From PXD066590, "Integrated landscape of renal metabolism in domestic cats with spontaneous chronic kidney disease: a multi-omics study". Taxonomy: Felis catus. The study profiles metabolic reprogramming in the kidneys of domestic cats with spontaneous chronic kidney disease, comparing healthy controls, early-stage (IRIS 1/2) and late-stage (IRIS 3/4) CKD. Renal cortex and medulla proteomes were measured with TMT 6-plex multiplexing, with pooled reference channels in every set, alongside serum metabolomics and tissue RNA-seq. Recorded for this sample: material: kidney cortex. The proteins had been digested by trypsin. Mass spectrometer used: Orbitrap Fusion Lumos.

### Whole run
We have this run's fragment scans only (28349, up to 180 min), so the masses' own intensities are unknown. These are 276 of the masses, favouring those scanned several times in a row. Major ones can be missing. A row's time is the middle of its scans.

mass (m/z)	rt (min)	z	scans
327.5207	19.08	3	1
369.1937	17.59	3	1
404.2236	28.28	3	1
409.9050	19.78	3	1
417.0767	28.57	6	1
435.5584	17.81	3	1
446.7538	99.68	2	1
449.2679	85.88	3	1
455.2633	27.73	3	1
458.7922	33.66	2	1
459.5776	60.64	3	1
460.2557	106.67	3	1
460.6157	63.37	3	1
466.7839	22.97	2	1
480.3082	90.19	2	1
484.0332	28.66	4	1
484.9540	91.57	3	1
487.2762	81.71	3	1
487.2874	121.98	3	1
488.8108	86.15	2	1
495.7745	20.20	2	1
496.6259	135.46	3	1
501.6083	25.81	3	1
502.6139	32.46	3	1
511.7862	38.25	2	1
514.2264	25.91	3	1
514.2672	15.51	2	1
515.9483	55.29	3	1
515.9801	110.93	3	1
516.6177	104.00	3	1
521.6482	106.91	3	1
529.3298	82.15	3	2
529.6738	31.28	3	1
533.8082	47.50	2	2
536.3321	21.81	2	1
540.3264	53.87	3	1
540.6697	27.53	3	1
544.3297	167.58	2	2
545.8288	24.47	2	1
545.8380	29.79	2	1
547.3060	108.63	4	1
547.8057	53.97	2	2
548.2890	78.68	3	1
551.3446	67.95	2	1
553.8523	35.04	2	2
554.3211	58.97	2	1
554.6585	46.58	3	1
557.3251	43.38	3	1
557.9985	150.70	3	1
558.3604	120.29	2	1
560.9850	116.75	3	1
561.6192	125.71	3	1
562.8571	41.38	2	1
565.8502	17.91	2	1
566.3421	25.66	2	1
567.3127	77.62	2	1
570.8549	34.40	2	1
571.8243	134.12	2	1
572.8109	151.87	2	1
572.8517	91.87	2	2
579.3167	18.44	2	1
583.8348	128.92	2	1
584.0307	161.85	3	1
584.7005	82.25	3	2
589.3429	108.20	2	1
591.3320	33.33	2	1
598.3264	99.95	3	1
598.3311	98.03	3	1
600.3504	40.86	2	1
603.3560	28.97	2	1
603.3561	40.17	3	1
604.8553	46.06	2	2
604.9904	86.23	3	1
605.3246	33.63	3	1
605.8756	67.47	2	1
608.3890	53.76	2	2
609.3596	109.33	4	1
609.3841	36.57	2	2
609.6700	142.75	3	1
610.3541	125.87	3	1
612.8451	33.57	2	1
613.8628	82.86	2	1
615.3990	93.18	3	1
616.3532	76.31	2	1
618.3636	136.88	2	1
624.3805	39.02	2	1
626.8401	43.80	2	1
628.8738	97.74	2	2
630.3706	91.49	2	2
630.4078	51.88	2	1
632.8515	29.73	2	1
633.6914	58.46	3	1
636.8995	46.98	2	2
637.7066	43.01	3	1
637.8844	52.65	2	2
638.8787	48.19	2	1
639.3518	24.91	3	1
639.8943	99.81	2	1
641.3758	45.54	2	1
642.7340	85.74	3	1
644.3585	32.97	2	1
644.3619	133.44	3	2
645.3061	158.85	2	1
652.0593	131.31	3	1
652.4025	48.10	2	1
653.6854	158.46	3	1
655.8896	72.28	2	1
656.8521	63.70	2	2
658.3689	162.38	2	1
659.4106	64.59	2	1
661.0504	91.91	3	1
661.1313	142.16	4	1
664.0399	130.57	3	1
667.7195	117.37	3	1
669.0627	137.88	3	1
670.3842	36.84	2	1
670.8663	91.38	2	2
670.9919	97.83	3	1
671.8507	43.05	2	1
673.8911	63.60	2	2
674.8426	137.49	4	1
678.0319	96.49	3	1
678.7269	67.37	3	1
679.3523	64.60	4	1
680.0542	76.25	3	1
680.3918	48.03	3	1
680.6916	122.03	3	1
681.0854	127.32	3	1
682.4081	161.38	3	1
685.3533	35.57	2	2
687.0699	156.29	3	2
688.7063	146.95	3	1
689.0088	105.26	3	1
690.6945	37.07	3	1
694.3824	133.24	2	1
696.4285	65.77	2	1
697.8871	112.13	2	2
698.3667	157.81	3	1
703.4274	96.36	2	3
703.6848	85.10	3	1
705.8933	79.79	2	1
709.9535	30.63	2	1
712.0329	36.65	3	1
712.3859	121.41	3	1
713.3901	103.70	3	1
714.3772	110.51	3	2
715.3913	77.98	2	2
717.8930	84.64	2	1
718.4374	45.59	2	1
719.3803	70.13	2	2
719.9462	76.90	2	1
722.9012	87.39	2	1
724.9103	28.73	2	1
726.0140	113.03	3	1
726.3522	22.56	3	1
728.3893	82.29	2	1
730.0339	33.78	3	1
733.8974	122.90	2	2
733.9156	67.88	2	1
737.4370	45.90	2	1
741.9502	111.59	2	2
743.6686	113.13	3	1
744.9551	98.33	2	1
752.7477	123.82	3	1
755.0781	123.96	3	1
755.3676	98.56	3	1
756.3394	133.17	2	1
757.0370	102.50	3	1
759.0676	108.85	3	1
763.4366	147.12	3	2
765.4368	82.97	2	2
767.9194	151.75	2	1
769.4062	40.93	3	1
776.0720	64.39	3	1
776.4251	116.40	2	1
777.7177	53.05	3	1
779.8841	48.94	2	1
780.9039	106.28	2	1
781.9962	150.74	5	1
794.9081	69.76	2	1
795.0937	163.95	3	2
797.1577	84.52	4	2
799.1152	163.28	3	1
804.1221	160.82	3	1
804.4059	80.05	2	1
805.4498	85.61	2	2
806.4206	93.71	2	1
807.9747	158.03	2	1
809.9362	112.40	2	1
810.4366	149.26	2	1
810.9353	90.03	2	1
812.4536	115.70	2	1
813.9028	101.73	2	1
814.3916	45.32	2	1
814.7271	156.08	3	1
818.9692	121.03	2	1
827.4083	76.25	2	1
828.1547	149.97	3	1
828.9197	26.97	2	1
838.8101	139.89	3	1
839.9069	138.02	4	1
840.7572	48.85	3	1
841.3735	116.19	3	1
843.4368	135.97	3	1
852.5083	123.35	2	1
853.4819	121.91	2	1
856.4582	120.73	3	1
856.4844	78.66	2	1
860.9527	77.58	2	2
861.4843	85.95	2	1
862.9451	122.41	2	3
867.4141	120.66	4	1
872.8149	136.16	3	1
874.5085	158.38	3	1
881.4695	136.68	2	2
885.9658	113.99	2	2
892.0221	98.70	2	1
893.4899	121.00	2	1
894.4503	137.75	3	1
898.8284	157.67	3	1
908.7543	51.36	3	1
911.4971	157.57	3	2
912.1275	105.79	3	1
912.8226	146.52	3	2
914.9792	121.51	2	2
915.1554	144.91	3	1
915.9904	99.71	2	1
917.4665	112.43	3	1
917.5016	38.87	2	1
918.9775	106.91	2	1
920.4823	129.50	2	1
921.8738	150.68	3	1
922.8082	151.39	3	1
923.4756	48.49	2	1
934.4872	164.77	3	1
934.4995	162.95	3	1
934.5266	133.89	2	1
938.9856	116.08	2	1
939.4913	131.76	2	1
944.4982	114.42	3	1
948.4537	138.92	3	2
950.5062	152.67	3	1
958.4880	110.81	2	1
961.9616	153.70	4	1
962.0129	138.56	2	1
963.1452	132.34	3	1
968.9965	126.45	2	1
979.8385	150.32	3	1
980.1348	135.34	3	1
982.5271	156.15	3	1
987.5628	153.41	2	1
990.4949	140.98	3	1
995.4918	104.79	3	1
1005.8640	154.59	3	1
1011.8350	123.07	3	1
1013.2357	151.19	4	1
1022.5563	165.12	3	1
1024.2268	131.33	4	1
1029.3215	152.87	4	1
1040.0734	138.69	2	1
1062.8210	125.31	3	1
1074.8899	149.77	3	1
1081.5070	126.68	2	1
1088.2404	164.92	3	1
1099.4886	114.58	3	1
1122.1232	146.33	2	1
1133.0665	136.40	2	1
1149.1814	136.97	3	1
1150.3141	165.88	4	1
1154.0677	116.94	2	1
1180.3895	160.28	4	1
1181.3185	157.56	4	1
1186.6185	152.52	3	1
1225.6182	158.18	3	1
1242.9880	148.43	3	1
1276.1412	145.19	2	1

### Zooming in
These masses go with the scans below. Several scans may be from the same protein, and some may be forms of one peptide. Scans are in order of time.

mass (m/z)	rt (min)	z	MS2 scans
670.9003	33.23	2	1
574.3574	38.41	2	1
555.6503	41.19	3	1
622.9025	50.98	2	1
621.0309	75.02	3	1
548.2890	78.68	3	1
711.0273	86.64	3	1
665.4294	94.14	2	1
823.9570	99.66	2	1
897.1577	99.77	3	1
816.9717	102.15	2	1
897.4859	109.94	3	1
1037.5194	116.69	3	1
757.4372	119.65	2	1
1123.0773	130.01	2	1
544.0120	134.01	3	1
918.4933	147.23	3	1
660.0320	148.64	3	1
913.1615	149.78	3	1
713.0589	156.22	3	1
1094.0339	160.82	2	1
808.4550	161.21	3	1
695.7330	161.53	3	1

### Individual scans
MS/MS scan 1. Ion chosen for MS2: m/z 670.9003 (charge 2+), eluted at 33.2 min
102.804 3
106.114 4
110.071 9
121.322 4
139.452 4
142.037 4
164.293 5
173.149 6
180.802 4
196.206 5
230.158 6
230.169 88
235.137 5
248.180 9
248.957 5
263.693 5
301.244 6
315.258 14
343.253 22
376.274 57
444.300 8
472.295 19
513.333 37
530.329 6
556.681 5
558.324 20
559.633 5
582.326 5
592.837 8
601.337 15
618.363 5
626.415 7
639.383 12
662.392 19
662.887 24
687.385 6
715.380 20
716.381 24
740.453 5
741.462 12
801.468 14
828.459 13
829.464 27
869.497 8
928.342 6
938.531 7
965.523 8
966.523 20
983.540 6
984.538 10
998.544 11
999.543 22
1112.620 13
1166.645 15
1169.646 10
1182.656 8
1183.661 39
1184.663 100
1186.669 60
Fragment annotation: 376.27 y1 +K(tmt) | 513.33 y2 +H | 626.42 y3 +L | 740.45 y4 +N | 869.50 y5 +E | 998.54 y6 +E | 343.25 b1 +(tmt)-L | 472.30 b2 +E | 601.34 b3 +E | 715.38 b4 +N | 828.46 b5 +L | 965.52 b6 +H | 315.26 a1 | 444.30 a2 | 687.39 a4 | 110.07 Imm-H | 230.17 whole tag
Top candidate: (tmt)-LEENLHK(tmt) (prob. 99%)

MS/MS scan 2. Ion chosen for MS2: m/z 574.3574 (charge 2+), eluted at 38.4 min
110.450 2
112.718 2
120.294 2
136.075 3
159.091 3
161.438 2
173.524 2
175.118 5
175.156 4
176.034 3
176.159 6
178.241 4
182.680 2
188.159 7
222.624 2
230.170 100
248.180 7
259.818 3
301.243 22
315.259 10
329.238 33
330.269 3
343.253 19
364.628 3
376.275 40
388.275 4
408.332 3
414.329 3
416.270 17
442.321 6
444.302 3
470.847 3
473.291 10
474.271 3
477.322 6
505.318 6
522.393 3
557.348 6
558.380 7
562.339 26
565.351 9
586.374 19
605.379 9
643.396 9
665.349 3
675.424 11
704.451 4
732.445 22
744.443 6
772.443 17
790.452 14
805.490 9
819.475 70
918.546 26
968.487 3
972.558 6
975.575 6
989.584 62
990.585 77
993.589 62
Fragment annotation: 376.28 y1 +K(tmt) | 505.32 y2 +E | 562.34 y3 +G | 675.42 y4 +L | 732.45 y5 +G | 819.48 y6 +S | 329.24 b1 +(tmt)-V | 416.27 b2 +S | 473.29 b3 +G | 586.37 b4 +L | 643.40 b5 +G | 772.44 b6 +E | 301.24 a1 | 388.28 a2 | 558.38 a4 | 744.44 a6 | 565.35 parent-H2O++ | 230.17 whole tag
Top candidate: (tmt)-VSGLGEK(tmt) (prob. 99%)

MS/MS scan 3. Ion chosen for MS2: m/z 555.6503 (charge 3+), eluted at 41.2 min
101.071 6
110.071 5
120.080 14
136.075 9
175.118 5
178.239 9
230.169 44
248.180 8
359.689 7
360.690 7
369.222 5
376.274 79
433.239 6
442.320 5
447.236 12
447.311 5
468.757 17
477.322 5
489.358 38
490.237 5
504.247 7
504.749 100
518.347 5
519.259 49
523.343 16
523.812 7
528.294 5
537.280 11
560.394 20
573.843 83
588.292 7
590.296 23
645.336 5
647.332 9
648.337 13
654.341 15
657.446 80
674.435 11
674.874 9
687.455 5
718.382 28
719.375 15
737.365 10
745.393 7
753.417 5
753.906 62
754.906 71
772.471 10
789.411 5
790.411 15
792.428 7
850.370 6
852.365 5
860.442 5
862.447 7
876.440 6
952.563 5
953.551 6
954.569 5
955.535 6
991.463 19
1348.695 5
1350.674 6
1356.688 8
Fragment annotation: 376.27 y1 +K(tmt) | 489.36 y2 +I | 560.39 y3 +A | 657.45 y4 +P | 772.47 y5 +D | 573.84 y8++ +AFR | 674.87 y10++ +SD | 519.26 b3 +(tmt)-SSD | 590.30 b4 +A | 737.37 b5 +F | 447.24 b6++ +R | 504.75 b7++ +D | 645.34 b10++ +PAI | 876.44 b6-NH3 | 991.46 b7-NH3 | 490.24 int. DAFR | 120.08 Imm-F | 230.17 whole tag
Top candidate: (tmt)-SSDAFRDPAIK(tmt) (prob. 99%)

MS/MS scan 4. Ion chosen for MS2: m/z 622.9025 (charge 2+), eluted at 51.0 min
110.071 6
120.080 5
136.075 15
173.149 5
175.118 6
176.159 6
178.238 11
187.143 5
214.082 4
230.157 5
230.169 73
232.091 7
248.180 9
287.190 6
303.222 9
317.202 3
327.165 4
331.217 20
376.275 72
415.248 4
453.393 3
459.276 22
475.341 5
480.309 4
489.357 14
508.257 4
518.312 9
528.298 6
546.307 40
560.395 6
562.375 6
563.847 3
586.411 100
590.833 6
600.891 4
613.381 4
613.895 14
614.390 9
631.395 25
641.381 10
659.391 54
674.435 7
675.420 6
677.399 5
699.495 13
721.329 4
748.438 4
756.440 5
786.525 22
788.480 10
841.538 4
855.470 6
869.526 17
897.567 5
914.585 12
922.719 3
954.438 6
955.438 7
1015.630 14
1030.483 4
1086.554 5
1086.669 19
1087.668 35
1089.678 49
Fragment annotation: 376.28 y1 +K(tmt) | 489.36 y2 +I | 586.41 y3 +P | 699.50 y4 +L | 786.53 y5 +S | 914.59 y6 +Q | 331.22 b1 +(tmt)-T | 459.28 b2 +Q | 546.31 b3 +S | 659.39 b4 +L | 756.44 b5 +P | 869.53 b6 +I | 528.30 b3-H2O | 641.38 b4-H2O | 303.22 a1 | 518.31 a3 | 631.40 a4 | 841.54 a6 | 613.90 parent-H2O++ | 614.39 parent-NH3++ | 230.17 whole tag
Top candidate: (tmt)-TQSLPIK(tmt) (prob. 99%)

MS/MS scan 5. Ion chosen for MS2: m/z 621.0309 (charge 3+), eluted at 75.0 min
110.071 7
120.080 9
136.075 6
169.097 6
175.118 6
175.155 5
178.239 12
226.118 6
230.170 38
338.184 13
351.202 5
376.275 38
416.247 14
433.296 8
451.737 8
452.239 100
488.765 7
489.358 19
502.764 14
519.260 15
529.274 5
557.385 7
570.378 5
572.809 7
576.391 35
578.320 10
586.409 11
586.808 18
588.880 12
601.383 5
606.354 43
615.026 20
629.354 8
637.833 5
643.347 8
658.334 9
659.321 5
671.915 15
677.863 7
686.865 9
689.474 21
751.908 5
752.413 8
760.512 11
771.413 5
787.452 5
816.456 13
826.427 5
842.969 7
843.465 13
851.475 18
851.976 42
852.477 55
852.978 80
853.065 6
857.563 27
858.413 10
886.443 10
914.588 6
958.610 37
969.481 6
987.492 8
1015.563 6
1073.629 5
Fragment annotation: 376.28 y1 +K(tmt) | 489.36 y2 +L | 576.39 y3 +S | 689.47 y4 +L | 760.51 y5 +A | 857.56 y6 +P | 958.61 y7 +T | 1073.63 y8 +D | 671.92 y10++ +RL | 519.26 b3 +(tmt)-SSD | 338.18 b4++ +R | 452.24 b6++ +LD | 502.76 b7++ +T | 586.81 b9++ +PA | 643.35 b10++ +L | 686.87 b11++ +S | 658.33 b4-NH3 | 771.41 b5-NH3 | 886.44 b6-NH3 | 987.49 b7-NH3 | 677.86 b11-H2O++ | 615.03 parent-H2O+++ | 169.10 int. PA | 230.17 whole tag
Top candidate: (tmt)-SSDRLDTPALSLK(tmt) (prob. 99%)

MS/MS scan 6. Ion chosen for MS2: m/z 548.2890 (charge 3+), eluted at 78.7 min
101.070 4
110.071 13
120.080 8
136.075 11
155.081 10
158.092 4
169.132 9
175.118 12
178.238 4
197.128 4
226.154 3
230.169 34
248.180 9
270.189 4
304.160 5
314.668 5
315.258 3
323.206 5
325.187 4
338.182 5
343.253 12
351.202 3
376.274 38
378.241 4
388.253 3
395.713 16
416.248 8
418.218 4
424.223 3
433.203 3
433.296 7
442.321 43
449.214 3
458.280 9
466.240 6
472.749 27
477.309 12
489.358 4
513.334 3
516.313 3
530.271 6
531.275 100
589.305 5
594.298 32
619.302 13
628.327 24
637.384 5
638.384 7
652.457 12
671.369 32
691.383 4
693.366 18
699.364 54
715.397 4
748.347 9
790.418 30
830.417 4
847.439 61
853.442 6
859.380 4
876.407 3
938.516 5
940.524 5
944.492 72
Fragment annotation: 175.12 y1 +R | 338.18 y2 +Y | 466.24 y3 +Q | 594.30 y4 +Q | 693.37 y5 +V | 790.42 y6 +P | 395.71 y6++ | 847.44 y7 +G | 424.22 y7++ | 944.49 y8 +P | 472.75 y8++ | 416.25 b1 +(tmt)-W | 531.28 b2 +D | 628.33 b3 +P | 699.36 b4 +A | 853.44 b6 +PG | 158.09 y1-NH3 | 449.21 y3-NH3 | 830.42 y7-NH3 | 388.25 a1 | 671.37 a4 | 155.08 int. PG | 169.13 int. PV-CO | 197.13 int. PV | 325.19 int. PVQ | 351.20 int. PGPV | 101.07 Imm-Q | 136.08 Imm-Y | 230.17 whole tag
Top candidate: (tmt)-WDPAPGPVQQYR (prob. 99%)

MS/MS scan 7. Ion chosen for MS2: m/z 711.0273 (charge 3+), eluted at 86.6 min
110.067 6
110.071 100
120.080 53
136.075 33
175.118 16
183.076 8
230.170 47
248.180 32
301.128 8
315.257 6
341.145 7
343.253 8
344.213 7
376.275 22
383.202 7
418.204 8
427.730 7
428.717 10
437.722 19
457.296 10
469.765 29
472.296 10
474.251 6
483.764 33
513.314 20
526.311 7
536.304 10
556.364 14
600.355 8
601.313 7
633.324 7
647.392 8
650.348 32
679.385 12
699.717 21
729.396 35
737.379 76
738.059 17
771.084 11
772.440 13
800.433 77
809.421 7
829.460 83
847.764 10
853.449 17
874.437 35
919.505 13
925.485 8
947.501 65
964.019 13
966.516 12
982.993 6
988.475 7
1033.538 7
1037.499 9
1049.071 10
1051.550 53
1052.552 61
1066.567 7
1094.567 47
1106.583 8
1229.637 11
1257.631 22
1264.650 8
Fragment annotation: 376.28 y1 +K(tmt) | 536.30 y2 +C(cam) | 650.35 y3 +N | 737.38 y4 +S | 874.44 y5 +H | 437.72 y5++ | 1037.50 y6 +Y | 343.25 b1 +(tmt)-L | 472.30 b2 +E | 600.36 b3 +Q | 729.40 b4 +E | 800.43 b5 +A | 947.50 b6 +F | 1094.57 b7 +F | 1257.63 b8 +Y | 633.32 y3-NH3 | 428.72 y5-H2O++ | 315.26 a1 | 772.44 a5 | 919.51 a6 | 1066.57 a7 | 1229.64 a8 | 301.13 int. YH | 110.07 Imm-H | 120.08 Imm-F | 136.08 Imm-Y | 230.17 whole tag
Top candidate: (tmt)-LEQEAFFYHSNC(cam)K(tmt) (prob. 99%)

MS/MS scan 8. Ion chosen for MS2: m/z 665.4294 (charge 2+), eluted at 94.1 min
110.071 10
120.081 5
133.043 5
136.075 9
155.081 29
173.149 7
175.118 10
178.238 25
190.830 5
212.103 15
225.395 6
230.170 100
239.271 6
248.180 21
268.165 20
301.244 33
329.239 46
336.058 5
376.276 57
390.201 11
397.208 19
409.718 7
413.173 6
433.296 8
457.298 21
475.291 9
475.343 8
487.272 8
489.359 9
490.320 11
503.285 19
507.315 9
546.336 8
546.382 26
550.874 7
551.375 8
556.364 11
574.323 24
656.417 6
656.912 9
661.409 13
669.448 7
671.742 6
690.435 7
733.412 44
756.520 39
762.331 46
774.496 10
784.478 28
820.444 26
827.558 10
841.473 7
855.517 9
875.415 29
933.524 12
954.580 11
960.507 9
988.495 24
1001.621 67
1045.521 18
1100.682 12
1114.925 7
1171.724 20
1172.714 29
Fragment annotation: 376.28 y1 +K(tmt) | 475.34 y2 +V | 546.38 y3 +A | 661.41 y4 +D | 774.50 y5 +L | 1001.62 y7 +QV | 329.24 b1 +(tmt)-V | 457.30 b2 +Q | 556.36 b3 +V | 669.45 b4 +L | 784.48 b5 +D | 855.52 b6 +A | 954.58 b7 +V | 301.24 a1 | 656.42 parent-H2O++ | 656.91 parent-NH3++ | 230.17 whole tag
Top candidate: (tmt)-VQVLDAVK(tmt) (prob. 99%)

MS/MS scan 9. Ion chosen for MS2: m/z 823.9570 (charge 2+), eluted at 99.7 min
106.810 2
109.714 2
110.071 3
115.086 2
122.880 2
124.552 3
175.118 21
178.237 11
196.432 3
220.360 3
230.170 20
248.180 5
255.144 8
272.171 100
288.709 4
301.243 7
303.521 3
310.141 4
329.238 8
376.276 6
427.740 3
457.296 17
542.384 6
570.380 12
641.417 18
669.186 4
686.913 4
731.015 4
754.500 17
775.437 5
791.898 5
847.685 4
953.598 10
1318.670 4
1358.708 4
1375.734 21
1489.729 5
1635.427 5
Fragment annotation: 175.12 y1 +R | 272.17 y2 +P | 1318.67 y12 | 329.24 b1 +(tmt)-V | 457.30 b2 +Q | 570.38 b3 +I | 641.42 b4 +A | 754.50 b5 +L | 953.60 b7 +AQ | 1375.73 b11 | 255.14 y2-NH3 | 1358.71 b11-NH3 | 301.24 a1 | 542.38 a3 | 230.17 whole tag
Top candidate: (tmt)-VQIALAQYSGDPR (prob. 99%)

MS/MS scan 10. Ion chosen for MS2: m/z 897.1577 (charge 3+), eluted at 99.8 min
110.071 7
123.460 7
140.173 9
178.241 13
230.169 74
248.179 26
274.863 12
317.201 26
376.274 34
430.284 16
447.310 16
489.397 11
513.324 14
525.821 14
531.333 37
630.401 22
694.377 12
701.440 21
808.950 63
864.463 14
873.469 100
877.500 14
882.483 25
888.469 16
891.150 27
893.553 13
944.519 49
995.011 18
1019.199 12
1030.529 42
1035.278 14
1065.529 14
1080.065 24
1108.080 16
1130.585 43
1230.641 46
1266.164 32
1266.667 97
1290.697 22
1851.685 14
Fragment annotation: 376.27 y1 +K(tmt) | 447.31 y2 +A | 877.50 y6 | 1290.70 y10 | 808.95 y13++ +GIR | 873.47 y14++ +E | 995.01 y16++ +QD | 1030.53 y17++ +A | 1080.07 y18++ +V | 317.20 b1 +(tmt)-S | 430.28 b2 +I | 531.33 b3 +T | 630.40 b4 +V | 701.44 b5 +A | 944.52 b7 +QD | 1130.59 b9 +EG | 1065.53 b18++ | 864.46 y14-H2O++ | 513.32 b3-H2O | 891.15 parent-H2O+++ | 230.17 whole tag
Top candidate: (tmt)-SITVAQDEGIRPNTTMEGLAK(tmt) (prob. 99%)

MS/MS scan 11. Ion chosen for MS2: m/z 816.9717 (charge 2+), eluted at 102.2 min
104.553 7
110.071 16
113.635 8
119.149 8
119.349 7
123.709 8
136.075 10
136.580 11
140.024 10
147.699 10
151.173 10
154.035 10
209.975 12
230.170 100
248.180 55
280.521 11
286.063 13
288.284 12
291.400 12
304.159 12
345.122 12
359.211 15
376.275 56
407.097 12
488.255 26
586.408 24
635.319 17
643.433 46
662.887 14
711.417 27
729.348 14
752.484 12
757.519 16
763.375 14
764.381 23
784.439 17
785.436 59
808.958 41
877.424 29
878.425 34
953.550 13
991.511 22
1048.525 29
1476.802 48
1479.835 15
Fragment annotation: 376.28 y1 +K(tmt) | 586.41 y3 +PI | 643.43 y4 +G | 359.21 b1 +(tmt)-E | 488.26 b2 +E | 635.32 b3 +F | 763.38 b4 +Q | 877.42 b5 +N | 230.17 whole tag
Top candidate: (tmt)-EEFQNLGPIK(tmt) (prob. 99%)

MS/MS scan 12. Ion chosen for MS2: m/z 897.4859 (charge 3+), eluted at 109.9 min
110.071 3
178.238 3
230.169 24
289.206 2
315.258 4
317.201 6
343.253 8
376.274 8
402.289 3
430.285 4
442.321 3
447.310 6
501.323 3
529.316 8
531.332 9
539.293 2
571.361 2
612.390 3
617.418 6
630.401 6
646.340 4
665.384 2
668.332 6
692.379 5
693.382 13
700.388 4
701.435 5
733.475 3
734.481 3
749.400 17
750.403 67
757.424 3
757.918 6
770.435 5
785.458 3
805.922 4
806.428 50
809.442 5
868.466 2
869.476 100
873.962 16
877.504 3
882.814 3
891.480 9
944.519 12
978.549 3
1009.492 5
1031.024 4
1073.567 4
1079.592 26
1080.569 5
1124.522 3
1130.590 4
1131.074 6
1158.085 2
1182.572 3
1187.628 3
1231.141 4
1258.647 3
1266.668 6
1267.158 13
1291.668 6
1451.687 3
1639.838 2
Against scan 10, this peptide measures about 0.98 Da heavier. Shared peaks include scan 10's b3, b4, b5, b7, b9, y1, y2 and y6. Moved by the same mass, divided by the ion's charge: scan 10's y10 to 1291.67, y13++ to 809.44, y14++ to 873.96, y17++ to 1031.02, y18++ to 1080.57.
Fragment annotation: 376.27 y1 +K(tmt) | 447.31 y2 +A | 617.42 y4 +GL | 877.50 y6 +ME | 978.55 y7 +T | 1079.59 y8 +T | 1291.67 y10 +PN(deam) | 646.34 y10++ | 809.44 y13++ +GIR | 873.96 y14++ +E | 1031.02 y17++ +AQD | 1080.57 y18++ +V | 1131.07 y19++ +T | 1187.63 y20++ +I | 317.20 b1 +(tmt)-S | 430.29 b2 +I | 531.33 b3 +T | 630.40 b4 +V | 701.44 b5 +A | 944.52 b7 +QD | 1073.57 b8 +E | 1130.59 b9 +G | 700.39 b11++ +IR | 806.43 b13++ +PN(deam) | 1158.09 b20++ | 612.39 b4-H2O | 289.21 a1 | 402.29 a2 | 891.48 parent-H2O+++ | 230.17 whole tag
Top candidate: (tmt)-SITVAQDEGIRPN(deam)TTMEGLAK(tmt) (prob. 98%)

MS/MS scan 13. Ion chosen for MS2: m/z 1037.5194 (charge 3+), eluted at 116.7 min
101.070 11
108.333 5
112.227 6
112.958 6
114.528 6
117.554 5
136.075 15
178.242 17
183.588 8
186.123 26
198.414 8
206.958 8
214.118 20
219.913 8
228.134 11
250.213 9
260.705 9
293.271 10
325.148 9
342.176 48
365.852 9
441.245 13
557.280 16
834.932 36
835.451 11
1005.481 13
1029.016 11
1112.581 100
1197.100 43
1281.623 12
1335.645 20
Fragment annotation: 1112.58 y10 | 834.93 y14++ | 1197.10 y21++ | 1335.65 y23++ +YN | 214.12 b2 +NV | 342.18 b3 +Q | 441.25 b4 +V | 325.15 b3-NH3 | 186.12 a2 | 228.13 int. VQ | 557.28 int. DVRW | 101.07 Imm-Q | 136.08 Imm-Y
Top candidate: NVQVYNPTPNSLDVRWDPAPGPVQQYR (prob. 60%)

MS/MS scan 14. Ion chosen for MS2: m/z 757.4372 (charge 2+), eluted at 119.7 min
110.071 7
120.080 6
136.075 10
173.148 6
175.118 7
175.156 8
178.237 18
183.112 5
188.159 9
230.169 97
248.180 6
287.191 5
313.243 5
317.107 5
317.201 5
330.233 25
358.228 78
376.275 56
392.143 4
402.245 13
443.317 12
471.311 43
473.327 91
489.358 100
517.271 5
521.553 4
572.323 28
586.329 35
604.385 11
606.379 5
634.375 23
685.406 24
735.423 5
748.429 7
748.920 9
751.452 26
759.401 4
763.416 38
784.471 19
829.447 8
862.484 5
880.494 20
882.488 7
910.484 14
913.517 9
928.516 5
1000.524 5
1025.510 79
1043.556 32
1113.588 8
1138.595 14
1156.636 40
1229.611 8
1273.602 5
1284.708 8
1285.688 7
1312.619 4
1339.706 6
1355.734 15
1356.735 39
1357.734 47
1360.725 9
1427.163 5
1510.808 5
Fragment annotation: 376.28 y1 +K(tmt) | 489.36 y2 +I | 604.39 y3 +D | 751.45 y4 +F | 880.49 y5 +E | 1043.56 y6 +Y | 1156.64 y7 +L | 358.23 b1 +(tmt)-Q | 471.31 b2 +L | 634.38 b3 +Y | 763.42 b4 +E | 910.48 b5 +F | 1025.51 b6 +D | 1138.60 b7 +I | 862.48 y5-H2O | 330.23 a1 | 443.32 a2 | 606.38 a3 | 735.42 a4 | 882.49 a5 | 748.43 parent-H2O++ | 748.92 parent-NH3++ | 392.14 int. EFD | 120.08 Imm-F | 136.08 Imm-Y | 230.17 whole tag
Top candidate: (tmt)-QLYEFDIK(tmt) (prob. 99%)
Likely interfering peptide: (tmt)-GVGEALLEDGLGR (2+), giving 175.12 y1 | 402.25 y4 | 517.27 y5 | 572.32 b4 | 759.40 y7 | 1113.59 b9

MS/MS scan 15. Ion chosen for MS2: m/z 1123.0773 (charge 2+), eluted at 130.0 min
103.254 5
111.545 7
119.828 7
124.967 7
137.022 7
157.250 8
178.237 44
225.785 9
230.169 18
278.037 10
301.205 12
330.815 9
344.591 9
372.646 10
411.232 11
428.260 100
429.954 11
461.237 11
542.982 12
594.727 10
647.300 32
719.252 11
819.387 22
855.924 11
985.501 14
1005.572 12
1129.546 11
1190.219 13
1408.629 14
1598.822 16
Fragment annotation: 428.26 y4 | 985.50 y9 | 301.21 b1 +(tmt)-A | 461.24 b2 +C(cam) | 647.30 b4 +AD | 819.39 b6 +AT | 411.23 y4-NH3 | 1129.55 b9-H2O | 230.17 whole tag
Top candidate: (tmt)-AC(cam)ADATLSQITNNIDPVGR (prob. 90%)

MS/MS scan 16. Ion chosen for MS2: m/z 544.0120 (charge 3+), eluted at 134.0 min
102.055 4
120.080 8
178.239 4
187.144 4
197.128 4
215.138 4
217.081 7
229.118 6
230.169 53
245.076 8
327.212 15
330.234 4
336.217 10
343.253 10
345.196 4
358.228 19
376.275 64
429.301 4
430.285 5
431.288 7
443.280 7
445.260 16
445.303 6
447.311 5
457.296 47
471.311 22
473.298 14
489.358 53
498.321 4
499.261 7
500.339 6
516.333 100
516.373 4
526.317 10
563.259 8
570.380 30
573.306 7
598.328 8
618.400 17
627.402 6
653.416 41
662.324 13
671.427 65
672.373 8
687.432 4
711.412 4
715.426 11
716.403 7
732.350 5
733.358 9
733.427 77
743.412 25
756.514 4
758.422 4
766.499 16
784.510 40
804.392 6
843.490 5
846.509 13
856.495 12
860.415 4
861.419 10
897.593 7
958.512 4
Fragment annotation: 376.28 y1 +K(tmt) | 489.36 y2 +L | 618.40 y3 +E | 733.43 y4 +N(deam) | 846.51 y5 +L | 358.23 b1 +(tmt)-Q | 457.30 b2 +V | 570.38 b3 +I | 671.43 b4 +T | 784.51 b5 +L | 897.59 b6 +L | 716.40 y4-NH3 | 653.42 b4-H2O | 766.50 b5-H2O | 330.23 a1 | 429.30 a2 | 756.51 a5 | 187.14 int. IT-CO | 197.13 int. IT-H2O | 215.14 int. IT | 217.08 int. N(deam)E-CO | 229.12 int. LN(deam) | 245.08 int. N(deam)E | 102.06 Imm-E | 230.17 whole tag
Top candidate: (tmt)-QVITLLN(deam)ELK(tmt) (prob. 99%)

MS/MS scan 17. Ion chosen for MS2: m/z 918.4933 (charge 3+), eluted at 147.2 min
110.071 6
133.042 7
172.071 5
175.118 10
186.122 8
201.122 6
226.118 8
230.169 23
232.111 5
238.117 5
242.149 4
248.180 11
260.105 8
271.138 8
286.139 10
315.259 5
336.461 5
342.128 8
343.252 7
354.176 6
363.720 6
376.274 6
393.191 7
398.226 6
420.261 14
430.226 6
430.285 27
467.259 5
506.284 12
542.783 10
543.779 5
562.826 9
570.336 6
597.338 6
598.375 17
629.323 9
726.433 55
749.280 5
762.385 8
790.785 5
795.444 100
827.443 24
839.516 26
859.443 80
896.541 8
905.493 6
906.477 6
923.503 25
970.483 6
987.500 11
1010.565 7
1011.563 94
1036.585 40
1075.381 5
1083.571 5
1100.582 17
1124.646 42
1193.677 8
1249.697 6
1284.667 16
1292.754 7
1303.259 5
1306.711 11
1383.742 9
Fragment annotation: 175.12 y1 +R | 393.19 y3 +M(ox)A | 762.39 y8 | 859.44 y9 +P | 430.23 y9++ | 987.50 y10 +Q | 1100.58 y11 +L | 343.25 b1 +(tmt)-L | 430.29 b2 +S | 598.38 b4 +PA | 726.43 b5 +Q | 839.52 b6 +L | 896.54 b7 +G | 1011.56 b8 +D | 1124.65 b9 +I | 1284.67 b10 +C(cam) | 1383.74 b11 +V | 570.34 y6-CH4SO | 795.44 y9-CH4SO | 398.23 y9-CH4SO++ | 923.50 y10-CH4SO | 970.48 y10-NH3 | 1036.59 y11-CH4SO | 1083.57 y11-NH3 | 1249.70 y13-CH4SO | 1306.71 y14-CH4SO | 315.26 a1 | 172.07 int. GN | 226.12 int. QP | 232.11 int. C(cam)V-CO | 242.15 int. QL | 260.11 int. C(cam)V | 271.14 int. VGN | 286.14 int. LGD | 354.18 int. QPGA | 467.26 int. PAQLG | 133.04 Imm-C(cam) | 230.17 whole tag
Top candidate: (tmt)-LSPAQLGDIC(cam)VGNVLQPGAGAIM(ox)AR (prob. 99%)

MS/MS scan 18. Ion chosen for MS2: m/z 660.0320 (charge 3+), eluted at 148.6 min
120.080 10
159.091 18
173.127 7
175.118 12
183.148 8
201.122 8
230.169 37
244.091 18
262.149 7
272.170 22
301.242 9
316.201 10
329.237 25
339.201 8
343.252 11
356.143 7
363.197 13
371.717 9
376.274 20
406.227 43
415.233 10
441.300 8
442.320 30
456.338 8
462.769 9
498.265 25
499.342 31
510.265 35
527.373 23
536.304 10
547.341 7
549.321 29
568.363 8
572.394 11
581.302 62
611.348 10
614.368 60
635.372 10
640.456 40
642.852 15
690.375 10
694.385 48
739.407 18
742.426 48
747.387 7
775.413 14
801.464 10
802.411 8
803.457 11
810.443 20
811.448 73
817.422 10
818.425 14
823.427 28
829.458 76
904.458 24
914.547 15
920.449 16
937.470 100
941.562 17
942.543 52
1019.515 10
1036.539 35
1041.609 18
Fragment annotation: 175.12 y1 +R | 262.15 y2 +S | 363.20 y3 +T | 510.27 y4 +F | 581.30 y5 +A | 694.39 y6 +L | 823.43 y7 +E | 937.47 y8 +N | 1036.54 y9 +V | 329.24 b1 +(tmt)-V | 442.32 b2 +I | 499.34 b3 +G | 614.37 b4 +N(deam) | 742.43 b5 +Q | 829.46 b6 +S | 942.54 b7 +L | 1041.61 b8 +V | 920.45 y8-NH3 | 1019.52 y9-NH3 | 811.45 b6-H2O | 301.24 a1 | 801.46 a6 | 914.55 a7 | 173.13 int. SL-CO | 201.12 int. SL | 244.09 int. N(deam)Q | 120.08 Imm-F | 230.17 whole tag
Top candidate: (tmt)-VIGN(deam)QSLVNELAFTSR (prob. 99%)

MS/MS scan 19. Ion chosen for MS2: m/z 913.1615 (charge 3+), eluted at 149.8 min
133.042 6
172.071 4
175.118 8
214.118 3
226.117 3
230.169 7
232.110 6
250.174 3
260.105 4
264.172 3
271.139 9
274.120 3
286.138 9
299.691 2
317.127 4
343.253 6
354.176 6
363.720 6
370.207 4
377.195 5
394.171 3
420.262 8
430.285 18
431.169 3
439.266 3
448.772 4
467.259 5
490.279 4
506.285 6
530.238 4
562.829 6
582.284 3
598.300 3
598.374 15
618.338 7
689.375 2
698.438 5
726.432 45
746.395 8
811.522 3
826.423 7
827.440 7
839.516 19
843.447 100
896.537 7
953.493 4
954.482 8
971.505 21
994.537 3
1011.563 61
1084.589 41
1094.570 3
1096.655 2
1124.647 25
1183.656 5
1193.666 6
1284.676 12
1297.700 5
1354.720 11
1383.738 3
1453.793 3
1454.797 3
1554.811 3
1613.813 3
Relative to scan 17, this peptide measures about 16.00 Da lighter. The peaks in common include scan 17's b5, b6, b7, b8, b9, b10, b11 and y1. Shifted by that mass: scan 17's y3 to 377.20, y8 to 746.40, y9 to 843.45, y10 to 971.51, y11 to 1084.59.
Fragment annotation: 175.12 y1 +R | 377.20 y3 +MA | 490.28 y4 +I | 618.34 y6 +GA | 689.38 y7 +A | 746.40 y8 +G | 843.45 y9 +P | 971.51 y10 +Q | 1084.59 y11 +L | 1183.66 y12 +V | 1297.70 y13 +N | 1354.72 y14 +G | 1453.79 y15 +V | 1613.81 y16 +C(cam) | 343.25 b1 +(tmt)-L | 430.29 b2 +S | 598.37 b4 +PA | 726.43 b5 +Q | 839.52 b6 +L | 896.54 b7 +G | 1011.56 b8 +D | 1124.65 b9 +I | 1284.68 b10 +C(cam) | 1383.74 b11 +V | 1554.81 b13 +GN | 826.42 y9-NH3 | 954.48 y10-NH3 | 994.54 b8-NH3 | 698.44 a5 | 811.52 a6 | 1096.66 a9 | 172.07 int. GN | 214.12 int. NV | 226.12 int. QP | 232.11 int. C(cam)V-CO | 260.11 int. C(cam)V | 271.14 int. VGN | 274.12 int. IC(cam) | 286.14 int. LGD | 317.13 int. C(cam)VG | 354.18 int. QPGA | 370.21 int. AQLG | 431.17 int. C(cam)VGN | 467.26 int. PAQLG | 582.28 int. PAQLGD | 133.04 Imm-C(cam) | 230.17 whole tag | 1454.80 y15 isotope
Top candidate: (tmt)-LSPAQLGDIC(cam)VGNVLQPGAGAIMAR (prob. 99%)

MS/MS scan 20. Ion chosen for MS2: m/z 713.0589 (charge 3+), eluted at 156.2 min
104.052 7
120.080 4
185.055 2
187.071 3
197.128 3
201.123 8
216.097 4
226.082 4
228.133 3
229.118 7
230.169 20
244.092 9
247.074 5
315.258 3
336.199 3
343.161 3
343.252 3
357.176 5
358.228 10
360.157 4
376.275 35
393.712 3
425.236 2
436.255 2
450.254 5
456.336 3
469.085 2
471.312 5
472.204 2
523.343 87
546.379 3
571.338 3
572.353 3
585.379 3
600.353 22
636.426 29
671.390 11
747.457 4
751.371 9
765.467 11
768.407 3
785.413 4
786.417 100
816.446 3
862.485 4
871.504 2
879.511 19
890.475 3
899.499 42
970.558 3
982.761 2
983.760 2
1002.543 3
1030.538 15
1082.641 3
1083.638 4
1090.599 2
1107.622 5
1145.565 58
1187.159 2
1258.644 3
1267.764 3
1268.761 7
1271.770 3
Fragment annotation: 376.28 y1 +K(tmt) | 523.34 y2 +F | 636.43 y3 +I | 765.47 y4 +E | 879.51 y5 +N | 1107.62 y7 +DI | 890.48 y13++ | 358.23 b1 +(tmt)-Q | 471.31 b2 +L | 600.35 b3 +E | 671.39 b4 +A | 786.42 b5 +D | 899.50 b6 +I | 1030.54 b7 +M | 1145.57 b8 +D | 1258.64 b9 +I | 747.46 y4-H2O | 862.49 y5-NH3 | 1090.60 y7-NH3 | 768.41 b5-H2O | 572.35 a3 | 871.50 a6 | 1002.54 a7 | 187.07 int. AD | 201.12 int. DI-CO | 216.10 int. NE-CO | 226.08 int. NE-H2O | 228.13 int. IN | 229.12 int. DI | 244.09 int. NE | 247.07 int. MD | 343.16 int. DIN | 357.18 int. INE | 360.16 int. DIM | 472.20 int. DINE | 104.05 Imm-M | 120.08 Imm-F | 230.17 whole tag
Top candidate: (tmt)-QLEADIMDINEIFK(tmt) (prob. 99%)

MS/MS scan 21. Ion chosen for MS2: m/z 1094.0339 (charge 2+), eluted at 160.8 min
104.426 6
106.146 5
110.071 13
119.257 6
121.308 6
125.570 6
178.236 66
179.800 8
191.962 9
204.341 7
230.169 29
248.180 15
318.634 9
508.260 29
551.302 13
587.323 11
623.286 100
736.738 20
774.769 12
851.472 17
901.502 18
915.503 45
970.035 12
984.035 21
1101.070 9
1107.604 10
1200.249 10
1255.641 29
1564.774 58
Fragment annotation: 1255.64 y9 | 1564.77 y12 +PPD | 508.26 b2 +(tmt)-YD | 623.29 b3 +D | 230.17 whole tag
Top candidate: (tmt)-YDDPPDWQEILTYFR (prob. 60%)

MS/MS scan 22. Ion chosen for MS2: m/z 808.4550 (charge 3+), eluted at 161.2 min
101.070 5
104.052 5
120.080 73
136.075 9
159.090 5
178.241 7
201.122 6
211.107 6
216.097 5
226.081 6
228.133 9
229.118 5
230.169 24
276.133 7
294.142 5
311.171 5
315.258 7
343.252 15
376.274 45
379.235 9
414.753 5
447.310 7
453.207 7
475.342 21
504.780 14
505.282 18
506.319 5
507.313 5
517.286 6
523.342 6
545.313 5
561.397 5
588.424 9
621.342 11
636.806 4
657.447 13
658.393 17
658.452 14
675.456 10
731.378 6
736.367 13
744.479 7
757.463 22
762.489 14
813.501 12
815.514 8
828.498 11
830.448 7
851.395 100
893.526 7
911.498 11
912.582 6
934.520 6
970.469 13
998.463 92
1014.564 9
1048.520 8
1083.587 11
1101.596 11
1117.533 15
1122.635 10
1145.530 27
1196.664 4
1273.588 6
Fragment annotation: 376.27 y1 +K(tmt) | 475.34 y2 +V | 588.42 y3 +L | 675.46 y4 +S | 762.49 y5 +S | 893.53 y6 +M | 545.31 b3 +(tmt)-SDL | 658.39 b4 +L | 757.46 b5 +V | 828.50 b6 +A | 1014.56 b8 +AD | 1101.60 b9 +S | 657.45 y4-H2O | 744.48 y5-H2O | 1083.59 b9-H2O | 1196.66 b10-H2O | 104.05 Imm-M | 230.17 whole tag
Top candidate: (tmt)-SDLLVAADSITNTMSSLVK(tmt) (prob. 99%)

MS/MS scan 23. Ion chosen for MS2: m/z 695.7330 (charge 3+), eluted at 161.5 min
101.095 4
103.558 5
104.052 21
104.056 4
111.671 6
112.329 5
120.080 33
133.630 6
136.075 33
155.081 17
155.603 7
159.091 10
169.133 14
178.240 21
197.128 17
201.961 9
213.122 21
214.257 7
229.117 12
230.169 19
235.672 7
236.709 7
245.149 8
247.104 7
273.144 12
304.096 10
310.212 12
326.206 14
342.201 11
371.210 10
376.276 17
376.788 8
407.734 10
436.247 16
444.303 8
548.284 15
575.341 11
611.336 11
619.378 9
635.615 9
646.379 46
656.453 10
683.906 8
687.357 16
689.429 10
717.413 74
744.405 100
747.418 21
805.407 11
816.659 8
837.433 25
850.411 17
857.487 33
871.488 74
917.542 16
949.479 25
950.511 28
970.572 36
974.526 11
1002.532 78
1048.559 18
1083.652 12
Fragment annotation: 548.28 y4 | 744.41 y6 +PV | 857.49 y7 +L | 970.57 y8 +L | 1083.65 y9 +I | 444.30 b2 +(tmt)-IT | 575.34 b3 +M | 646.38 b4 +A | 717.41 b5 +A | 871.49 b7 +PG | 1002.53 b8 +M | 747.42 y14-NH3++ | 155.08 int. PG | 169.13 int. PV-CO | 197.13 int. PV | 310.21 int. LPV | 104.05 Imm-M | 230.17 whole tag
Top candidate: (tmt)-ITMAAPGMILLPVIMER (prob. 99%)

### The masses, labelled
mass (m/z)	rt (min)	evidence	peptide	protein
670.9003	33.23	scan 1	(tmt)-LEENLHK(tmt)	HOGA1
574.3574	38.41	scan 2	(tmt)-VSGLGEK(tmt)	FLNA
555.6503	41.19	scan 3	(tmt)-SSDAFRDPAIK(tmt)	COL12A1
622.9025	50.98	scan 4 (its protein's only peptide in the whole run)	(tmt)-TQSLPIK(tmt)	SLC17A1 (rests on one peptide)
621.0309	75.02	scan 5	(tmt)-SSDRLDTPALSLK(tmt)	COL6A3
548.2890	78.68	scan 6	(tmt)-WDPAPGPVQQYR	COL12A1
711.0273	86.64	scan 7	(tmt)-LEQEAFFYHSNC(cam)K(tmt)	THYN1
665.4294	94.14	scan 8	(tmt)-VQVLDAVK(tmt)	COL6A3
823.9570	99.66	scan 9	(tmt)-VQIALAQYSGDPR	COL12A1
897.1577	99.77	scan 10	(tmt)-SITVAQDEGIRPNTTMEGLAK(tmt)	ACAA1
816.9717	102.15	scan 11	(tmt)-EEFQNLGPIK(tmt)	SLC13A3
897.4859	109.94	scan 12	(tmt)-SITVAQDEGIRPN(deam)TTMEGLAK(tmt)	ACAA1
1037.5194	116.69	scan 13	NVQVYNPTPNSLDVRWDPAPGPVQQYR (uncertain)	COL12A1, if the peptide is right
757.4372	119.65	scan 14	(tmt)-QLYEFDIK(tmt)	GNS
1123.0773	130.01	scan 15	(tmt)-AC(cam)ADATLSQITNNIDPVGR	GNB1
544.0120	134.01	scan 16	(tmt)-QVITLLN(deam)ELK(tmt)	ACAA1
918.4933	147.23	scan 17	(tmt)-LSPAQLGDIC(cam)VGNVLQPGAGAIM(ox)AR	ACAA1
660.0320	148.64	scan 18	(tmt)-VIGN(deam)QSLVNELAFTSR	ECH1
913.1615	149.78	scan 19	(tmt)-LSPAQLGDIC(cam)VGNVLQPGAGAIMAR	ACAA1
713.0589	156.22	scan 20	(tmt)-QLEADIMDINEIFK(tmt)	STX7
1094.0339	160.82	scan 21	(tmt)-YDDPPDWQEILTYFR (uncertain)	PSMC3, if the peptide is right
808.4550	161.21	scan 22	(tmt)-SDLLVAADSITNTMSSLVK(tmt)	DTNA
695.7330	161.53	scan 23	(tmt)-ITMAAPGMILLPVIMER	WBP1L

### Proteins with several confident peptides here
- Scans 3, 6 and 9: 3 peptides of Collagen type XII alpha 1 chain (COL12A1, A0ABI7XGY5). These scans cover residues 553-563, 1236-1248 and 1953-1964 of its 3062 residues. Scan 13 may belong here too.
- Scans 5 and 8: 2 peptides of Collagen type VI alpha 3 chain (COL6A3, A0ABI7X184). These scans cover residues 97-104 and 746-758 of its 2972 residues.
- Scans 10, 12, 16, 17 and 19: 3 peptides of Acetyl-CoA acyltransferase 1 (ACAA1, A0ABI7WP67). These scans cover residues 80-104, 241-261 and 388-397 of its 426 residues.